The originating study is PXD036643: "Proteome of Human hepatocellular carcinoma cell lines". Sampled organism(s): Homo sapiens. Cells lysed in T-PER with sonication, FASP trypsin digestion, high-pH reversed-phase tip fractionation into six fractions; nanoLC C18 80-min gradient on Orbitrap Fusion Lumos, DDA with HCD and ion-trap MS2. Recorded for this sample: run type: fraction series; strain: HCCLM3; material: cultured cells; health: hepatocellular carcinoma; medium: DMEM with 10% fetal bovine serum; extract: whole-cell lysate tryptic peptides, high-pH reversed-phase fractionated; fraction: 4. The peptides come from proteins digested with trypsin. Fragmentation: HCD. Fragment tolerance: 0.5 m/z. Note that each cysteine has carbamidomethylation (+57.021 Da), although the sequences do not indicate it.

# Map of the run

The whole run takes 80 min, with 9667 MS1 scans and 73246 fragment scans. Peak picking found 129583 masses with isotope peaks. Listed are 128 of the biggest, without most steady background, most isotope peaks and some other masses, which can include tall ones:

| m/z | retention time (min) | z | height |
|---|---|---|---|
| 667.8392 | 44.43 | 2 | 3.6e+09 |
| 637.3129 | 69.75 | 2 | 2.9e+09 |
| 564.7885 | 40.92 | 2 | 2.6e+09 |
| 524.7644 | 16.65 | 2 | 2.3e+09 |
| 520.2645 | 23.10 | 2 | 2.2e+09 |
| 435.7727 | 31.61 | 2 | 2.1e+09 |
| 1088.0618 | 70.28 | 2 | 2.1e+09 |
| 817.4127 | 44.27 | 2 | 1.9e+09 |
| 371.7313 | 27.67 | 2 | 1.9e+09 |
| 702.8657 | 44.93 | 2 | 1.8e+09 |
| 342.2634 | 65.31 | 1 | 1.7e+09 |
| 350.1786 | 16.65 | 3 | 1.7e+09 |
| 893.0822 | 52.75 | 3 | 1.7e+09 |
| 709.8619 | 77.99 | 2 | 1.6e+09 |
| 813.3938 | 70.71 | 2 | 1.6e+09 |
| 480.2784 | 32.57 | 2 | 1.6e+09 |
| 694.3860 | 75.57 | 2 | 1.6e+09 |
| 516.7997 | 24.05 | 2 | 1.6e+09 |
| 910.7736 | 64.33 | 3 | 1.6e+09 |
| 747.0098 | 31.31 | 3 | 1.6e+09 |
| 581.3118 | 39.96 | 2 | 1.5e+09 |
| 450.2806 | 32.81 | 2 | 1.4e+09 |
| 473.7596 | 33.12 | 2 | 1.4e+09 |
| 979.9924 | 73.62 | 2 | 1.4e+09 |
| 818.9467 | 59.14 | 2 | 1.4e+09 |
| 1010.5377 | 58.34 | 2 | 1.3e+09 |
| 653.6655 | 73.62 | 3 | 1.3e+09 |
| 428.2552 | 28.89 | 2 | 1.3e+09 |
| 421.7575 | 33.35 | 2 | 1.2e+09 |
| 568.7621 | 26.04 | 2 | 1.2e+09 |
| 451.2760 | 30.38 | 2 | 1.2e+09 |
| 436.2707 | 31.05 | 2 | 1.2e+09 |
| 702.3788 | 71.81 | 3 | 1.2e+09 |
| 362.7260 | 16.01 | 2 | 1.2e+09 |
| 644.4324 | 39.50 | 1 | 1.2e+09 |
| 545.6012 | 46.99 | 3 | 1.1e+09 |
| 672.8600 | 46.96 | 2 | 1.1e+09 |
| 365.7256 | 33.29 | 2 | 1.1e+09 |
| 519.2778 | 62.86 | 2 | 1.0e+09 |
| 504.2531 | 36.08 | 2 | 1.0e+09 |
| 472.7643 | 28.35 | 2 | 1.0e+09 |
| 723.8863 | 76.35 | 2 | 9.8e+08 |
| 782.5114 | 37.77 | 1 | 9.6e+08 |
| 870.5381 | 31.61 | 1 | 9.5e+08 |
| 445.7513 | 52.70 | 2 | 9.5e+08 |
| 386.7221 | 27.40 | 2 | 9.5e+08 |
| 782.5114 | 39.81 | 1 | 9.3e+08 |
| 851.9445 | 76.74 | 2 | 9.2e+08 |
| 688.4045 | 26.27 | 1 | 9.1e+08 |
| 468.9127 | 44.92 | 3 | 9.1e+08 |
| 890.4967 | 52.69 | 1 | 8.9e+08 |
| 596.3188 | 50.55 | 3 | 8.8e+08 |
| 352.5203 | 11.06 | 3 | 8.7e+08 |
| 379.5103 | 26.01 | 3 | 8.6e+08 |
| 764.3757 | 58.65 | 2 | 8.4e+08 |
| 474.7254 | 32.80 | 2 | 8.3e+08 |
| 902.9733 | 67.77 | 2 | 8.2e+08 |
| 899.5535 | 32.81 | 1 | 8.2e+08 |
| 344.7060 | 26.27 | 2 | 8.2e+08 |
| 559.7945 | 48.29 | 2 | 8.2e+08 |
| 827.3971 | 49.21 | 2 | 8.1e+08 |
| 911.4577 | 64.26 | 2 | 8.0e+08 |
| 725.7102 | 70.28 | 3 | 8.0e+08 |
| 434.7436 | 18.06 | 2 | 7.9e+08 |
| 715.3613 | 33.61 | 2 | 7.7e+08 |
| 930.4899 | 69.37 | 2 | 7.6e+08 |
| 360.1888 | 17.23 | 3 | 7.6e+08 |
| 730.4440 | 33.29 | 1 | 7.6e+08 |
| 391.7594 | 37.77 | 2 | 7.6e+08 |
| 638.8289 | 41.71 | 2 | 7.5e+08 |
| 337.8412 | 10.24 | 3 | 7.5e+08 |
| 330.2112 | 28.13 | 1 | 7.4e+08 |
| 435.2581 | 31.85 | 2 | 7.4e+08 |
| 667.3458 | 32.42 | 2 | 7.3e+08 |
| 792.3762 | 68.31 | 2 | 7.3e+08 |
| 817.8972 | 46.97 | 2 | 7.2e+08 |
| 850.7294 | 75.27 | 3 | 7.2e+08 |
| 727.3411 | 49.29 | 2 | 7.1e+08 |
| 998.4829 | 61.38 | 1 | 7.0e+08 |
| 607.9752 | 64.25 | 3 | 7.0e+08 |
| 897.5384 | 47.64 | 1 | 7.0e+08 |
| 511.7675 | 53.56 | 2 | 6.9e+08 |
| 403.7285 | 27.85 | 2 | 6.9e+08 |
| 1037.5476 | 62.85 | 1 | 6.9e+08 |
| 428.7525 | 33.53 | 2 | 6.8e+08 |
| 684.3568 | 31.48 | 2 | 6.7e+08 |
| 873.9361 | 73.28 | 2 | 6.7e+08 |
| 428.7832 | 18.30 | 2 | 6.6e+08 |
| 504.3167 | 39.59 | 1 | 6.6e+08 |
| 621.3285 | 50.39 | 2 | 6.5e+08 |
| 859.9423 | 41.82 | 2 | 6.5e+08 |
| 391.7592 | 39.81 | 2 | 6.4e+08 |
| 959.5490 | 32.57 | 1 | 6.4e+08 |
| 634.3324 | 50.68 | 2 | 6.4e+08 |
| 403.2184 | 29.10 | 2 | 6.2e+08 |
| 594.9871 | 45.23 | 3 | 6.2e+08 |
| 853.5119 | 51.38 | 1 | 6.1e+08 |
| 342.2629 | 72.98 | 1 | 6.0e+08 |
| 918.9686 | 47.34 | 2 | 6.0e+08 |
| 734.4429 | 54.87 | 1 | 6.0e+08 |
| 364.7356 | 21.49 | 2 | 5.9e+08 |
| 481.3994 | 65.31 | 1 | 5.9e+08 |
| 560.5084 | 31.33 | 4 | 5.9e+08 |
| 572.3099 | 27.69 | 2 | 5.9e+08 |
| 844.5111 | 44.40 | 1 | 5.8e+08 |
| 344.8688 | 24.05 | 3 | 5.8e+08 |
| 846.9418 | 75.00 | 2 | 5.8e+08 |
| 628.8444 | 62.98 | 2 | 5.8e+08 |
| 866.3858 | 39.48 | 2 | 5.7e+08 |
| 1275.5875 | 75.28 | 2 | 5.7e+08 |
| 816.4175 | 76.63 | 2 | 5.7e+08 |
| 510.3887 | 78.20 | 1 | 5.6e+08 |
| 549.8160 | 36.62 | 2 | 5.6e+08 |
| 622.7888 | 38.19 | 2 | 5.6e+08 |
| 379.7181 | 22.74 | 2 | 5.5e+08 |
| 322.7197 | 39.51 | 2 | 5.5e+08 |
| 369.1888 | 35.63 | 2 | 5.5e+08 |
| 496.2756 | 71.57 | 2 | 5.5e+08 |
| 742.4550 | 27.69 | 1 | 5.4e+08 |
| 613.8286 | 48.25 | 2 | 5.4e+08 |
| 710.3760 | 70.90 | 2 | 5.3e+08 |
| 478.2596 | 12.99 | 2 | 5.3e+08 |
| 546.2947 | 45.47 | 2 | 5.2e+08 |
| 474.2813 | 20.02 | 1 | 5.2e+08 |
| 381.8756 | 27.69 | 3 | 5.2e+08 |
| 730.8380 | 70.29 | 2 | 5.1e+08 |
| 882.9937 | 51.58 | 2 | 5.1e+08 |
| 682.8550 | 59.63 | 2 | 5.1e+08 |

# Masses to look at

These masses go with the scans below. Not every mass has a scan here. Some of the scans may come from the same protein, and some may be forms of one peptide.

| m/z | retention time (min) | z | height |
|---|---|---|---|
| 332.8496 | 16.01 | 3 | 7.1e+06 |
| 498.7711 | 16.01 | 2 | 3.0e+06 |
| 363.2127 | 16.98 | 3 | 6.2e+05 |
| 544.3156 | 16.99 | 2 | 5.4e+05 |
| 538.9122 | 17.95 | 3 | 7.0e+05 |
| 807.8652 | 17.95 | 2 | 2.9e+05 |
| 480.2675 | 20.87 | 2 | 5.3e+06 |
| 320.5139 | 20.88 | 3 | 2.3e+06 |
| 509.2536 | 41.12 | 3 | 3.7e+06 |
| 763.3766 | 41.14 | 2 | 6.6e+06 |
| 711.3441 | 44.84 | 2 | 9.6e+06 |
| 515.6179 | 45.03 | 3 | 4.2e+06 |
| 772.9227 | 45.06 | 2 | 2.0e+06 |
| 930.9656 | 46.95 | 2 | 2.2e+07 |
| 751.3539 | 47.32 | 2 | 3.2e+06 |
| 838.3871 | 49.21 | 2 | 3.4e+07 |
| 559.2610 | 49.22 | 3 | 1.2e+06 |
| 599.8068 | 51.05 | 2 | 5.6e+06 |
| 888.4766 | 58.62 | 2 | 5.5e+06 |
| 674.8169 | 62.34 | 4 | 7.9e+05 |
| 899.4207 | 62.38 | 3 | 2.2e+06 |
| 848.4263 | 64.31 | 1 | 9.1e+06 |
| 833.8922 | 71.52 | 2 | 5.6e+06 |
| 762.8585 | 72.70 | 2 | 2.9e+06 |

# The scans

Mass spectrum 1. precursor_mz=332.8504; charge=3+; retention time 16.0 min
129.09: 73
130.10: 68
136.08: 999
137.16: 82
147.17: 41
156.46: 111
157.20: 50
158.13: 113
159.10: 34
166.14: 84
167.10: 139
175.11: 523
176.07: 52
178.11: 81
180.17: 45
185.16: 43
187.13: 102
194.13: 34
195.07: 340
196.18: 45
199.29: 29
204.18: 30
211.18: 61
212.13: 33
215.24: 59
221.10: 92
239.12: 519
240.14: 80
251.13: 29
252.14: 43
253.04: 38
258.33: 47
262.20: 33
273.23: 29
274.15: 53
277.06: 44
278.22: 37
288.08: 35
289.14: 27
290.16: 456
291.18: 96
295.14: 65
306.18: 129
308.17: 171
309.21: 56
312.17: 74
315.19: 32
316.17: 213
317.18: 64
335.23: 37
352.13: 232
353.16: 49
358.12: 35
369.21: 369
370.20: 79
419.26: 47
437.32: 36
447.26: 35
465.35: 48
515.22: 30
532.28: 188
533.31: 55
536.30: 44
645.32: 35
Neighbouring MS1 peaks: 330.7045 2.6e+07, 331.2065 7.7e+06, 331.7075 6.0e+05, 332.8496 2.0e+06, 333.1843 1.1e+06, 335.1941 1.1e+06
Best match: HTLLYGHR, probability 99%
Fragment ions:
immonium Y	136.08
y1-NH3+	158.13
y1+	175.11
y4+++	178.11
b2-H2O+	221.10
b2+	239.12
y2+	312.17
b3+ or y3-NH3+	352.13
y3+	369.21
y3+ iso1	370.20
b4+	465.35
y4+	532.28
y4+ iso1	533.31
y5+	645.32

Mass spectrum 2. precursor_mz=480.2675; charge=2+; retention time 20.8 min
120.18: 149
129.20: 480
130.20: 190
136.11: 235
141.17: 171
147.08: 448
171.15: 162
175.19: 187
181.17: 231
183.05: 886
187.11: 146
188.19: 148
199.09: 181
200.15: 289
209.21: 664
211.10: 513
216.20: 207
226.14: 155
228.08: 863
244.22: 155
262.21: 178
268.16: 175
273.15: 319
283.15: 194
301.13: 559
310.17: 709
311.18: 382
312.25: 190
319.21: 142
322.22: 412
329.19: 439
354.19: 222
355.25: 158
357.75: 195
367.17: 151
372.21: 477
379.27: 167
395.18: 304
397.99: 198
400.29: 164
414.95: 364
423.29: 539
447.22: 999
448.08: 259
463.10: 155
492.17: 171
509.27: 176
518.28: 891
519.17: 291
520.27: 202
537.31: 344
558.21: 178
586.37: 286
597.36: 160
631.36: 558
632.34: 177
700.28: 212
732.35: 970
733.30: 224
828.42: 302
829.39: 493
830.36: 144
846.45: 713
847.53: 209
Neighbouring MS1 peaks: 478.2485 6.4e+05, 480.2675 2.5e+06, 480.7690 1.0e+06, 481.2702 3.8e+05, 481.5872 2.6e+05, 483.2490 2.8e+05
Best match: LNTLAHYK, probability 99%
Fragment ions:
immonium Y	136.11
y1+	147.08
a2+	200.15
b2-NH3+	211.10
b2+	228.08
a3+	301.13
y2+	310.17
b3+	329.19
y3+	447.22
y3+ iso1	448.08
y4+	518.28
y4+ iso1	519.17
y5+	631.36
y6+	732.35
y6+ iso1	733.30
y7+	846.45
y7+ iso1	847.53

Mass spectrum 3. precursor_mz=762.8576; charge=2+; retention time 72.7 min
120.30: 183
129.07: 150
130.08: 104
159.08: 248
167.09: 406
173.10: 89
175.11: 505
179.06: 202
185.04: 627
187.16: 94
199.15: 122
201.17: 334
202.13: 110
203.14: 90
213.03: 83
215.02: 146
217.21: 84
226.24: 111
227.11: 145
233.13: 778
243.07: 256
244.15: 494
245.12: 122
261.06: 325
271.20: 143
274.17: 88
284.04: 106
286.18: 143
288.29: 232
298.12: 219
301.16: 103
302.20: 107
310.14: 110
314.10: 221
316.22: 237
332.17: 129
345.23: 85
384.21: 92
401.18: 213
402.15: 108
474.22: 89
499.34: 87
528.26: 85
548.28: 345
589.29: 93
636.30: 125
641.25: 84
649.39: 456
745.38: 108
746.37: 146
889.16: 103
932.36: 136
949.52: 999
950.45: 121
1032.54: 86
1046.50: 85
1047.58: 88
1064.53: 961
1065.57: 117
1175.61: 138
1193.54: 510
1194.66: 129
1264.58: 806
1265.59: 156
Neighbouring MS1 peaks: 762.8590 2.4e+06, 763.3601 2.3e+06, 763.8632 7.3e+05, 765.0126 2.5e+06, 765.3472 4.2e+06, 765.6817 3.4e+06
Best match: EMAEDWNTFLLR, probability 99%
Fragment ions:
immonium W	159.08
y1+	175.11
a2+	233.13
b2-H2O+	243.07
b2+	261.06
y2-NH3+	271.20
y2+	288.29
b3-H2O+	314.10
b3+	332.17
y3-NH3+	384.21
y3+	401.18
y4+	548.28
y5+	649.39
y6-H2O+	745.38
y6-NH3+	746.37
y7+	949.52
y7+ iso1	950.45
y8-H2O+	1046.50
y8+	1064.53
y8+ iso1	1065.57
y9-H2O+	1175.61
y9+	1193.54
y9+ iso1	1194.66
y10+	1264.58
y10+ iso1	1265.59

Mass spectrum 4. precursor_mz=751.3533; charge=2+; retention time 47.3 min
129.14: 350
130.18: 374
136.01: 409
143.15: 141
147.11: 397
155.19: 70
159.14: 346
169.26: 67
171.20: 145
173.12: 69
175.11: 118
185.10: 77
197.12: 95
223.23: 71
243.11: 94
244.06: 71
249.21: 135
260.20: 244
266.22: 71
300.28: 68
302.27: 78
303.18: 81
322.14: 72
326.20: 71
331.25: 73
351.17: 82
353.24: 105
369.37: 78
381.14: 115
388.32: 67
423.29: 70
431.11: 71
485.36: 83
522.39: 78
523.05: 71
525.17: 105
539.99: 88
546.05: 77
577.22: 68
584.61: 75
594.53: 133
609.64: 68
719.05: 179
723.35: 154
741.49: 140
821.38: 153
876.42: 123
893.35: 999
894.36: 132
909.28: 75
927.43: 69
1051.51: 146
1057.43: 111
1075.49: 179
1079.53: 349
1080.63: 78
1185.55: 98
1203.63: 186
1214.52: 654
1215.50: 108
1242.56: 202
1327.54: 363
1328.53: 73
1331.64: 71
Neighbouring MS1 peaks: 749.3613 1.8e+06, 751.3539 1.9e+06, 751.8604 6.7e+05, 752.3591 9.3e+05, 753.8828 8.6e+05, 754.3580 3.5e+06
Best match: GLQQQNSDWYLK, carrying a sodium ion in place of a proton (+21.982 Da) at an undetermined site, probability 90%
Fragment ions:
y1-H2O+	129.14
immonium Y	136.01
a2+	143.15
y1+	147.11
immonium W	159.14
b2+	171.20
y2-NH3+	243.11
y2+	260.20
y3+	423.29
b8-NH3+	876.42
b8+	893.35
b8+ iso1	894.36
a9+	1051.51
y8-H2O+	1057.43
y8+	1075.49
b9+	1079.53
b9+ iso1	1080.63
y9-H2O+	1185.55
y9+	1203.63
a10+	1214.52
b10+	1242.56
y10+	1331.64

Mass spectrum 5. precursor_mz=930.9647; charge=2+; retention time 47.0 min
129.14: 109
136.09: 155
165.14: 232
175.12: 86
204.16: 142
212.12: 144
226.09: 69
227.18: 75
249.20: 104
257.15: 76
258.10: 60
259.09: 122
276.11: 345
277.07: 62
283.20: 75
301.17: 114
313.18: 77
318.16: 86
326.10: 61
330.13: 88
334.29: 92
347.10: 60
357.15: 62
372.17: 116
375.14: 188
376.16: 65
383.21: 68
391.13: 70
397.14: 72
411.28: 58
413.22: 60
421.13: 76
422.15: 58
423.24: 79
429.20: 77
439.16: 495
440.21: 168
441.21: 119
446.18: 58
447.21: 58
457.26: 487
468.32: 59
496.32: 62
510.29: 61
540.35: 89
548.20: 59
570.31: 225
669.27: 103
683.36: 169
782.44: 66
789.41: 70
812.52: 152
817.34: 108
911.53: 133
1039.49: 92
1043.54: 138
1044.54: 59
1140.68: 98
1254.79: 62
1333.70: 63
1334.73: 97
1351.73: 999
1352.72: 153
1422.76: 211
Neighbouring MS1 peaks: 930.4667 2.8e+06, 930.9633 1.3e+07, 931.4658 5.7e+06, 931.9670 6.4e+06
Best match: LYGAQFHPEVGLTENGK as its M+1 isotope, probability 85%
Fragment ions:
y1-H2O+	129.14
immonium Y	136.09
y2+	204.16
a2+	249.20
b2-H2O+	259.09
y3-NH3+	301.17
y3+	318.16
b3+	334.29
y4-H2O+	429.20
y4+	447.21
y5+	548.20
a7+	789.41
b7+ or y8+	817.34
y10+ or b9+	1043.54

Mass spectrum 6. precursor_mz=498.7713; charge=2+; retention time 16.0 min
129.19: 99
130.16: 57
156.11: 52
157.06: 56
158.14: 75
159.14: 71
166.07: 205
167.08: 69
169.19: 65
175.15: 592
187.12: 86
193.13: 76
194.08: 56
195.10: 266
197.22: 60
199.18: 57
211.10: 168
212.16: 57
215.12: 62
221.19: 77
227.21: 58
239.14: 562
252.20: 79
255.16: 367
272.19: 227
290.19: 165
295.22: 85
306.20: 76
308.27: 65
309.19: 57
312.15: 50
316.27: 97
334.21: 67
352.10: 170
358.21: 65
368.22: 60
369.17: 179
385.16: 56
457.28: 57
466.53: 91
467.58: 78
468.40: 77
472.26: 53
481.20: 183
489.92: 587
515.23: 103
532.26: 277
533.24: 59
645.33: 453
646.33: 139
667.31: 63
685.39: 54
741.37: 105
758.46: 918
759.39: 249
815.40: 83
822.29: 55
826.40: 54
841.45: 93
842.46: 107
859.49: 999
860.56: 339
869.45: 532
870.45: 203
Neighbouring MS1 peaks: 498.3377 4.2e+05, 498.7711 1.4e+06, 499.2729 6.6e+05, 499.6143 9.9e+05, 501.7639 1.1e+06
The same neutral mass as scan 1, in a different charge state and at about the same time. The peaks in common include that scan's b2+, y1+, y2+, y3+, y4+ and y5+.
Best match: HTLLYGHR, probability 99%
Fragment ions:
y1-H2O+	157.06
y1-NH3+	158.14
y1+	175.15
a2+	211.10
b2-H2O+	221.19
b2+	239.14
y2-NH3+	295.22
y2+	312.15
b3-H2O+	334.21
b3+ or y3-NH3+	352.10
y3+	369.17
precursor-H2O++	489.92
y4-NH3+	515.23
y4+	532.26
y4+ iso1	533.24
y5+	645.33
y5+ iso1	646.33
b6-H2O+	667.31
b6+	685.39
y6-NH3+	741.37
y6+	758.46
y6+ iso1	759.39
b7+	822.29
y7-H2O+	841.45
y7-NH3+	842.46
y7+	859.49
y7+ iso1	860.56

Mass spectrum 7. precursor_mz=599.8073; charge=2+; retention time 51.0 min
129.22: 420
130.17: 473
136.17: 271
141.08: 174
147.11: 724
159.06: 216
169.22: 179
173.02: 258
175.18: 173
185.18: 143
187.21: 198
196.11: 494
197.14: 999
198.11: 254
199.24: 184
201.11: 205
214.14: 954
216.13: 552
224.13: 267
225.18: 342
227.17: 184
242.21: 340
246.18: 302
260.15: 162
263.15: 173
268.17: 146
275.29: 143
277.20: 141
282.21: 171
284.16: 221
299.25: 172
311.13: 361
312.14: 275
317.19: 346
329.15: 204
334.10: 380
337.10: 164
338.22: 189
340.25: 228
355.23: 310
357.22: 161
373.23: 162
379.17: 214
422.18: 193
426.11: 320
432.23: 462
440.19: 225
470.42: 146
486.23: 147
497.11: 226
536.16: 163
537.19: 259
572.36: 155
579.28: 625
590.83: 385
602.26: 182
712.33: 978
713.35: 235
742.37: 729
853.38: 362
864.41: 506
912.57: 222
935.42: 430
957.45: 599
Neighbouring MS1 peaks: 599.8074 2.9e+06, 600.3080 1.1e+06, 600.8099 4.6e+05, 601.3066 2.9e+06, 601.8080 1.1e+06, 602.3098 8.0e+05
Best match: QLSQYFDAVK, probability 99%
Fragment ions:
immonium Y	136.17
y1+	147.11
a2+	214.14
b2-H2O+	224.13
b2+	242.21
y2+	246.18
y3-H2O+	299.25
b3-H2O+	311.13
y3+	317.19
b3+	329.15
y4+	432.23
b4-NH3+	440.19
y5+	579.28
precursor-H2O++	590.83
b5-H2O+	602.26
y6+	742.37
b7-H2O+	864.41
b8-H2O+	935.42
y8+	957.45

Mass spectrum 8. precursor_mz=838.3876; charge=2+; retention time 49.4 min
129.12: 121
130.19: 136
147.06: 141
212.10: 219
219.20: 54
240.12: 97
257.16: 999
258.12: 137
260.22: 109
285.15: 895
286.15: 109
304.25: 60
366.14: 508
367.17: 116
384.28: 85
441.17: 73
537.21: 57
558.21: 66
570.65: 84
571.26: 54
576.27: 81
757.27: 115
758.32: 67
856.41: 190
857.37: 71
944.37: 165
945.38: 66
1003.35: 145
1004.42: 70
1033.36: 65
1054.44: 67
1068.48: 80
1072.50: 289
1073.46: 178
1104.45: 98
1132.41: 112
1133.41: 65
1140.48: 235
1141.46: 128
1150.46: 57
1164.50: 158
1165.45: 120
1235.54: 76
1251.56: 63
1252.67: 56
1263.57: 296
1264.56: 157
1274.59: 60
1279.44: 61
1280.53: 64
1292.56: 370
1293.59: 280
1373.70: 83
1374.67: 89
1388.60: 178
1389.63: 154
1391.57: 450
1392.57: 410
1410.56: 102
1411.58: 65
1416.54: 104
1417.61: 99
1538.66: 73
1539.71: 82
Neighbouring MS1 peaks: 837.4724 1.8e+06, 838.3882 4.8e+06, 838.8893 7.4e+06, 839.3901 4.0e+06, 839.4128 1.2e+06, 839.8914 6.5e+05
Best match: HFVGYPTNSDFELK with a sodium ion in place of a proton (+21.982 Da) (unlocalised), probability 90%
Fragment ions:
y1-H2O+	129.12
y1+	147.06
a2+	257.16
y2+	260.22
b2+	285.15
b3-H2O+	366.14
b3-H2O+ iso1	367.17
b3+	384.28
b4+	441.17
y9++	537.21
a5+	576.27
y7-H2O+	856.41
b9+	1003.35
b9+ iso1	1004.42
y9-H2O+	1054.44
y9+	1072.50
y9+ iso1	1073.46
b10+	1140.48
b10+ iso1	1141.46
y10+	1235.54
y11-H2O+	1274.59
y11+	1292.56
y11+ iso1	1293.59
y12-H2O+	1373.70
y12-NH3+	1374.67
a12+	1388.60
y12+	1391.57
y12+ iso1	1392.57
b12+	1416.54
b12+ iso1	1417.61
y13+	1538.66
y13+ iso1	1539.71

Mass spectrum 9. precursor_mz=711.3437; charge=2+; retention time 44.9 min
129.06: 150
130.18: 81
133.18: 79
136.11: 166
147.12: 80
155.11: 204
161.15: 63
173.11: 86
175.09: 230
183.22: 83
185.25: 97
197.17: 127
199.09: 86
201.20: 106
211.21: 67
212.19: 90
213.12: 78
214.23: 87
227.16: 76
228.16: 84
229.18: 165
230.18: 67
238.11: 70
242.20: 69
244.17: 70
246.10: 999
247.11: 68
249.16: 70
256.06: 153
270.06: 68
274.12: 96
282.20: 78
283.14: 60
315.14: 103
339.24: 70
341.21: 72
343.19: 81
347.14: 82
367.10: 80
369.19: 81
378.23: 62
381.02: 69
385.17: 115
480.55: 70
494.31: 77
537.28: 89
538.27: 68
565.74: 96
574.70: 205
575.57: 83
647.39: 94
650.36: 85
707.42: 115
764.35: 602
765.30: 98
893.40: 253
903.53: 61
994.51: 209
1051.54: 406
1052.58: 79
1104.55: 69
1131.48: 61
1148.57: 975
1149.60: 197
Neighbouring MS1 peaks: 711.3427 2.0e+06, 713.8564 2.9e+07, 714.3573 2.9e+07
Best match: CLPGTEGGGVFTAR, probability 99%
Fragment ions:
a1+	133.18
y1+	175.09
y2-H2O+	228.16
y2-NH3+	229.18
a2+ or y2+	246.10
b2-H2O+	256.06
b2+	274.12
a3+	343.19
y3+	347.14
y4+	494.31
y12++	574.70
y6+	650.36
y7+	707.42
y8+	764.35
y8+ iso1	765.30
y9+	893.40
y10+	994.51
y11+	1051.54
y11+ iso1	1052.58
y12-NH3+	1131.48
y12+	1148.57
y12+ iso1	1149.60

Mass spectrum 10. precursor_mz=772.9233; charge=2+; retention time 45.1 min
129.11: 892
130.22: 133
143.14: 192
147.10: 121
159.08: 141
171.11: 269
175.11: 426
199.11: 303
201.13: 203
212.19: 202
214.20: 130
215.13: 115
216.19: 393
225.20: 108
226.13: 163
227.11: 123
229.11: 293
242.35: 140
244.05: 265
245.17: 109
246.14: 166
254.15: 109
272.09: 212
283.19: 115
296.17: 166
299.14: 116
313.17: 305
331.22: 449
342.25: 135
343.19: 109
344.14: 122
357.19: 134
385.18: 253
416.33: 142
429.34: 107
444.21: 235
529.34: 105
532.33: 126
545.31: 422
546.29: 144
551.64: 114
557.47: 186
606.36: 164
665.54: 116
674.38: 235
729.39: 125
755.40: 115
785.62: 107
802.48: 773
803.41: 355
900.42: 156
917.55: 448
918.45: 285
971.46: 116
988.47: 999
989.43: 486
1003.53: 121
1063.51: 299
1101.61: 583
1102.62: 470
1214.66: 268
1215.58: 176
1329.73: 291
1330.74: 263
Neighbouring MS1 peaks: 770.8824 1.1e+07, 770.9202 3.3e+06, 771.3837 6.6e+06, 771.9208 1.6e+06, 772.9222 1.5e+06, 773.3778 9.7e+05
Best match: SKDLLADKELWAR, probability 99%
Fragment ions:
immonium W	159.08
y1+	175.11
b2-NH3+	199.11
b2+	216.19
y2-NH3+	229.11
y2+	246.14
b3-H2O+	313.17
b3+	331.22
a4+	416.33
b4+	444.21
a5+	529.34
y4+	545.31
y4+ iso1	546.29
b5+ or b10++	557.47
y11++	665.54
y5+	674.38
y12++	729.39
y6+	802.48
y6+ iso1	803.41
y7-NH3+	900.42
y7+	917.55
y7+ iso1	918.45
y8-NH3+	971.46
y8+	988.47
y8+ iso1	989.43
y9+	1101.61
y9+ iso1	1102.62
y10+	1214.66
y10+ iso1	1215.58
y11+	1329.73
y11+ iso1	1330.74

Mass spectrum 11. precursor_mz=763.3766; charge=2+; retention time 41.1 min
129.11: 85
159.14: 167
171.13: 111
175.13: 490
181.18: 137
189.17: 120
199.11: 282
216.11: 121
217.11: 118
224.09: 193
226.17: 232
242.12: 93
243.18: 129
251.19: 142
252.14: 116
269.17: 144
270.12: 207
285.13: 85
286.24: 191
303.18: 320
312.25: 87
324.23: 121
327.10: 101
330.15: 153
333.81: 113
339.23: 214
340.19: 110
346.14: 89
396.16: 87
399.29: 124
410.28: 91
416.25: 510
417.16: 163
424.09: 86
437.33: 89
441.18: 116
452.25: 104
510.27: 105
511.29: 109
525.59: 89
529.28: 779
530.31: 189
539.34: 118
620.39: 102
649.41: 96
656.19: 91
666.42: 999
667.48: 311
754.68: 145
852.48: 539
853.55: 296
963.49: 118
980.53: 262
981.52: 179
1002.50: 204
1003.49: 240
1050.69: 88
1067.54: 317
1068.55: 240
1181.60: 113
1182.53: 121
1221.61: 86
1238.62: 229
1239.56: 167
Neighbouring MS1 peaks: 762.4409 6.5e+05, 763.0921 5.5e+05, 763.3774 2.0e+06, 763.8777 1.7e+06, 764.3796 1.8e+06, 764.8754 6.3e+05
Best match: ESAGNSQWHLLQR, probability 99%
Fragment ions:
immonium W	159.14
y1+	175.13
a2+	189.17
b2-H2O+	199.11
b2+	217.11
b3-H2O+	270.12
y2-H2O+	285.13
y2+	303.18
b4-H2O+	327.10
y3+	416.25
y3+ iso1	417.16
b5-H2O+	441.18
y4-H2O+	511.29
y4+	529.28
y4+ iso1	530.31
y5-NH3+	649.41
b7-H2O+	656.19
y5+	666.42
y5+ iso1	667.48
y6+	852.48
y6+ iso1	853.55
y7-NH3+	963.49
y7+	980.53
y7+ iso1	981.52
y8+	1067.54
y8+ iso1	1068.55
y9+	1181.60
y10-NH3+	1221.61
y10+	1238.62
y10+ iso1	1239.56

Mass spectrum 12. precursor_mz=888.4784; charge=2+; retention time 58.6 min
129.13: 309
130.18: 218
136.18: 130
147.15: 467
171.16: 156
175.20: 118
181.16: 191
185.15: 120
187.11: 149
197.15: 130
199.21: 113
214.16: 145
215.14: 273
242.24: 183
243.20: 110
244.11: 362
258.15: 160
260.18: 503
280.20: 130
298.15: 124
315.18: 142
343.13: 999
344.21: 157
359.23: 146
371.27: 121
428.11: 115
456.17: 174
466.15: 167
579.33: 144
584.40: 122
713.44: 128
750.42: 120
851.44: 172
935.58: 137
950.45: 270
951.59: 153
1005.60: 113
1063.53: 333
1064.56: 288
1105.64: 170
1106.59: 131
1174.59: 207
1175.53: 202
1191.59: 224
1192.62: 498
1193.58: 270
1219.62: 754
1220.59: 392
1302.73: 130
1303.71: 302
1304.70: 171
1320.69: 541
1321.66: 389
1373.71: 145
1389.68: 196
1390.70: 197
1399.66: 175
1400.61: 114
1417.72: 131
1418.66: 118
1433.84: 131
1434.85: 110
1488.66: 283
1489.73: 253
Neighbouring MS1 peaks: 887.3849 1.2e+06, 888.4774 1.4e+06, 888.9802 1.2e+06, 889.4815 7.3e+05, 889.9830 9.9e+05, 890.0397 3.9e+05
Best match: unidentified

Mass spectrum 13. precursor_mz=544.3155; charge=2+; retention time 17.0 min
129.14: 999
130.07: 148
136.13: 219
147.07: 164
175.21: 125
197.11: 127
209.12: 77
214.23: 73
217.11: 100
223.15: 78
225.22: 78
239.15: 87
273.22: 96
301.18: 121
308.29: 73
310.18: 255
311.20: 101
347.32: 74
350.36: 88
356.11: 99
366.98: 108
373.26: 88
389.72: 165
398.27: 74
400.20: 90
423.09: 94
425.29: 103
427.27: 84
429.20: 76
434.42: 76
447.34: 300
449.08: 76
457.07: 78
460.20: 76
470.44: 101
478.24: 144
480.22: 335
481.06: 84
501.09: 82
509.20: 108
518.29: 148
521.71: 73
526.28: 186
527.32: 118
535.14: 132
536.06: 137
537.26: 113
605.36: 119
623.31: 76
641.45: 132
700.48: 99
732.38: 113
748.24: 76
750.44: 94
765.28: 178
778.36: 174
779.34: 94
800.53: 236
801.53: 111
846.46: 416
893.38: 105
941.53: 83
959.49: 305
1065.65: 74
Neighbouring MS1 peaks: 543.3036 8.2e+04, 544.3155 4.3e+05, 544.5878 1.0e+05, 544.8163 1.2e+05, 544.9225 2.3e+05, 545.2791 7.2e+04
Against scan 2, the neutral mass is about 128.10 Da heavier. The peaks in common include that scan's y1+, y2+, y3+, y4+, y6+ and y7+. Moved by the same mass: that scan's b2+ to 356.11 (b3+ here).
Best match: KLNTLAHYK, probability 99%
Fragment ions:
y1-H2O+	129.14
immonium Y	136.13
y1+	147.07
a2+	214.23
b2-NH3+	225.22
y2+	310.18
b3+	356.11
y6++	366.98
y3+	447.34
y8++	480.22
y4+	518.29
b6-H2O+	623.31
b6+	641.45
y6+	732.38
a7+	750.44
b7+	778.36
b7+ iso1	779.34
y7+	846.46
b8+	941.53
y8+	959.49

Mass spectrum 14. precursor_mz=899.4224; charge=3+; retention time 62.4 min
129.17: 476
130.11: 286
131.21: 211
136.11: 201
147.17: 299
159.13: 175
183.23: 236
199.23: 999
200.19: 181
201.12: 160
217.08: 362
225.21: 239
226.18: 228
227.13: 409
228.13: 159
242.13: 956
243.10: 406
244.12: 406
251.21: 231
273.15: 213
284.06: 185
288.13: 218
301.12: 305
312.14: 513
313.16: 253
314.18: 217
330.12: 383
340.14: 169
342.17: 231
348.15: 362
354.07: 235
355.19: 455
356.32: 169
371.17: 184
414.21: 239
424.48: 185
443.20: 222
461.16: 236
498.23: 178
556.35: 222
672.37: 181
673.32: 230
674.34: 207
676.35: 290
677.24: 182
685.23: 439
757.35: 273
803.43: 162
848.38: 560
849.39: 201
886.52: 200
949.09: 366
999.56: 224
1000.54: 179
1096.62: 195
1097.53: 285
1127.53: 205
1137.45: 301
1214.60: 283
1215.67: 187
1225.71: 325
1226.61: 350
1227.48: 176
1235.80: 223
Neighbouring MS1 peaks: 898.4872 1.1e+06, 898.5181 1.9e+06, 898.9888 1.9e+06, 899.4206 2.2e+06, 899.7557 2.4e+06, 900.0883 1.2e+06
Best match: LLSEMLLHYSQEDSSDGDRELMK, probability 90%
Fragment ions:
immonium Y	136.11
y1+	147.17
a2+	199.23
b2+	227.13
b4+	443.20
y5+	676.35
y7+	848.38
y7+ iso1	849.39
y16++	949.09
y19++	1127.53
y10+	1137.45
y21++	1235.80

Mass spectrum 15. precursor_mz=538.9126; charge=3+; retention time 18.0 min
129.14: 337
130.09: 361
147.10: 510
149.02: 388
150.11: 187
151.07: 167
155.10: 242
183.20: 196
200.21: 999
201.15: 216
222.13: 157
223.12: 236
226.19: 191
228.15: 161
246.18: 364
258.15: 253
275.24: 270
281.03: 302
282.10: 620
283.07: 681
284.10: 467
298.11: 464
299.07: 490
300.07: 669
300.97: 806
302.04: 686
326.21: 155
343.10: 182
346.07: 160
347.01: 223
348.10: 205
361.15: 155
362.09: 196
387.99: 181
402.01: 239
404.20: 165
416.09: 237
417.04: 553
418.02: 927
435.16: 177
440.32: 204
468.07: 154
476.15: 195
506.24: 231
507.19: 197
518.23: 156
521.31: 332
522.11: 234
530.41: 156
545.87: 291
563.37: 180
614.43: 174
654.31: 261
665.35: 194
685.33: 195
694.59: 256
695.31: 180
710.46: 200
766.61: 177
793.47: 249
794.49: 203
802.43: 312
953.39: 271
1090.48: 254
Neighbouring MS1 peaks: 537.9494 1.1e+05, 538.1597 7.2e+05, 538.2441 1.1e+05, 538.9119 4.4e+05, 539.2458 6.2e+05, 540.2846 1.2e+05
Best match: NICHHCGAFNGTVK, probability 99%
Fragment ions:
y1-H2O+	129.14
y1+	147.10
a2+	200.21
b2+	228.15
y2+	246.18
y3+	347.01
y4+	404.20
b7++	440.32
b8++	476.15
y5+	518.23
y10++	545.87
y11++	614.43
y6+	665.35
b12++ or y12-H2O++	685.33
y12++	694.59
y8+	793.47
y9+	953.39
y10+	1090.48

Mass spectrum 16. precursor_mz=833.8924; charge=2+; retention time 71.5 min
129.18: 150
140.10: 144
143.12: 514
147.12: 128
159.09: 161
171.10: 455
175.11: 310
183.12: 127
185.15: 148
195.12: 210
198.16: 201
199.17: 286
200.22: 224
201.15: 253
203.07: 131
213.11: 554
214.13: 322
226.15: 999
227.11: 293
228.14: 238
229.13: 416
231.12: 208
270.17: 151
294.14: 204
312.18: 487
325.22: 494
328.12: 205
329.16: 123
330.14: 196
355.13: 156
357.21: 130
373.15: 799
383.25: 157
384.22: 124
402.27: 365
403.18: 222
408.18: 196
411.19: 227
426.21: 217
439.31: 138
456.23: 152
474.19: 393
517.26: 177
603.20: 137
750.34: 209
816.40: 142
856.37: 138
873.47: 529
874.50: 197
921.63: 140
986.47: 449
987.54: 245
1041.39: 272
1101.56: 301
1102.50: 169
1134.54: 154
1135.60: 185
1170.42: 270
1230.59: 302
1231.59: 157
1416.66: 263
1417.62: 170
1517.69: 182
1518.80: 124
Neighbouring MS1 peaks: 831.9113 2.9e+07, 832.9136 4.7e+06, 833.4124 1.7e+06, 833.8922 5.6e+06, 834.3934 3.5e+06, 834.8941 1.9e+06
Best match: GIVNLECMFETPEK, probability 99%
Fragment ions:
a2+	143.12
y1+	147.12
b2+	171.10
b3+	270.17
y3-H2O+	355.13
y3+	373.15
b4+	384.22
y4-H2O+	456.23
y4+	474.19
y5+	603.20
y6+	750.34
y8+	1041.39
y9+	1170.42

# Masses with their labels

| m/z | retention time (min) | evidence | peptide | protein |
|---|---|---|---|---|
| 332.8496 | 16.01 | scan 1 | HTLLYGHR | LGALS8 |
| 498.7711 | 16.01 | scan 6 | HTLLYGHR | LGALS8 |
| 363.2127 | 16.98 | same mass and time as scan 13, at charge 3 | KLNTLAHYK | PLXND1 |
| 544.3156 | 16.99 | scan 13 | KLNTLAHYK | PLXND1 |
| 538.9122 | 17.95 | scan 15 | NICHHCGAFNGTVK | POLR3A |
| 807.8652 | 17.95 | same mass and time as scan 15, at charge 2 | NICHHCGAFNGTVK | POLR3A |
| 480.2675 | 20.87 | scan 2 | LNTLAHYK | PLXND1 |
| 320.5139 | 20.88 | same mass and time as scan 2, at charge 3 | LNTLAHYK | PLXND1 |
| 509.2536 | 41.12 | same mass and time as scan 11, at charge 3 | ESAGNSQWHLLQR | GGA3 |
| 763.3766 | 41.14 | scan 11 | ESAGNSQWHLLQR | GGA3 |
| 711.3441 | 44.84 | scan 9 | CLPGTEGGGVFTAR | TYSND1 |
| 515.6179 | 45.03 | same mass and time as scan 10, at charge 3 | SKDLLADKELWAR | URI1 |
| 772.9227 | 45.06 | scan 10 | SKDLLADKELWAR | URI1 |
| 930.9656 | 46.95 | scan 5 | LYGAQFHPEVGLTENGK as its M+1 isotope | GMPS |
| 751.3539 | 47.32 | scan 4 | GLQQQNSDWYLK with a sodium ion in place of a proton (+21.982 Da); the site is not settled | IQGAP1 |
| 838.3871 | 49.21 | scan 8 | HFVGYPTNSDFELK + a sodium ion in place of a proton (+21.982 Da) (site open) | PTGR1 |
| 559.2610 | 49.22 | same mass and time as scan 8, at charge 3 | HFVGYPTNSDFELK, carrying a sodium ion in place of a proton (+21.982 Da) at an undetermined site | PTGR1 |
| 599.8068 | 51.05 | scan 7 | QLSQYFDAVK | WBP11 |
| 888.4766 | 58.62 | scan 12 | unknown | - |
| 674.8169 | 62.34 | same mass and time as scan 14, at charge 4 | LLSEMLLHYSQEDSSDGDRELMK | GGA3 |
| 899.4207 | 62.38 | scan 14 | LLSEMLLHYSQEDSSDGDRELMK | GGA3 |
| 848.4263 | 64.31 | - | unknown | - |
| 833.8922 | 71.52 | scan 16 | GIVNLECMFETPEK | PRKD2 |
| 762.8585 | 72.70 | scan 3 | EMAEDWNTFLLR | TMEM248 |

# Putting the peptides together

- Scans 2 and 13: 2 peptides of Plexin-D1 (PLXND1, Q9Y4D7). These scans cover residues 1635-1643 of its 1925 residues.
- Scans 11 and 14: 2 peptides of ADP-ribosylation factor-binding protein GGA3 (GGA3, Q9NZ52). These scans cover residues 227-249 and 410-422 of its 723 residues.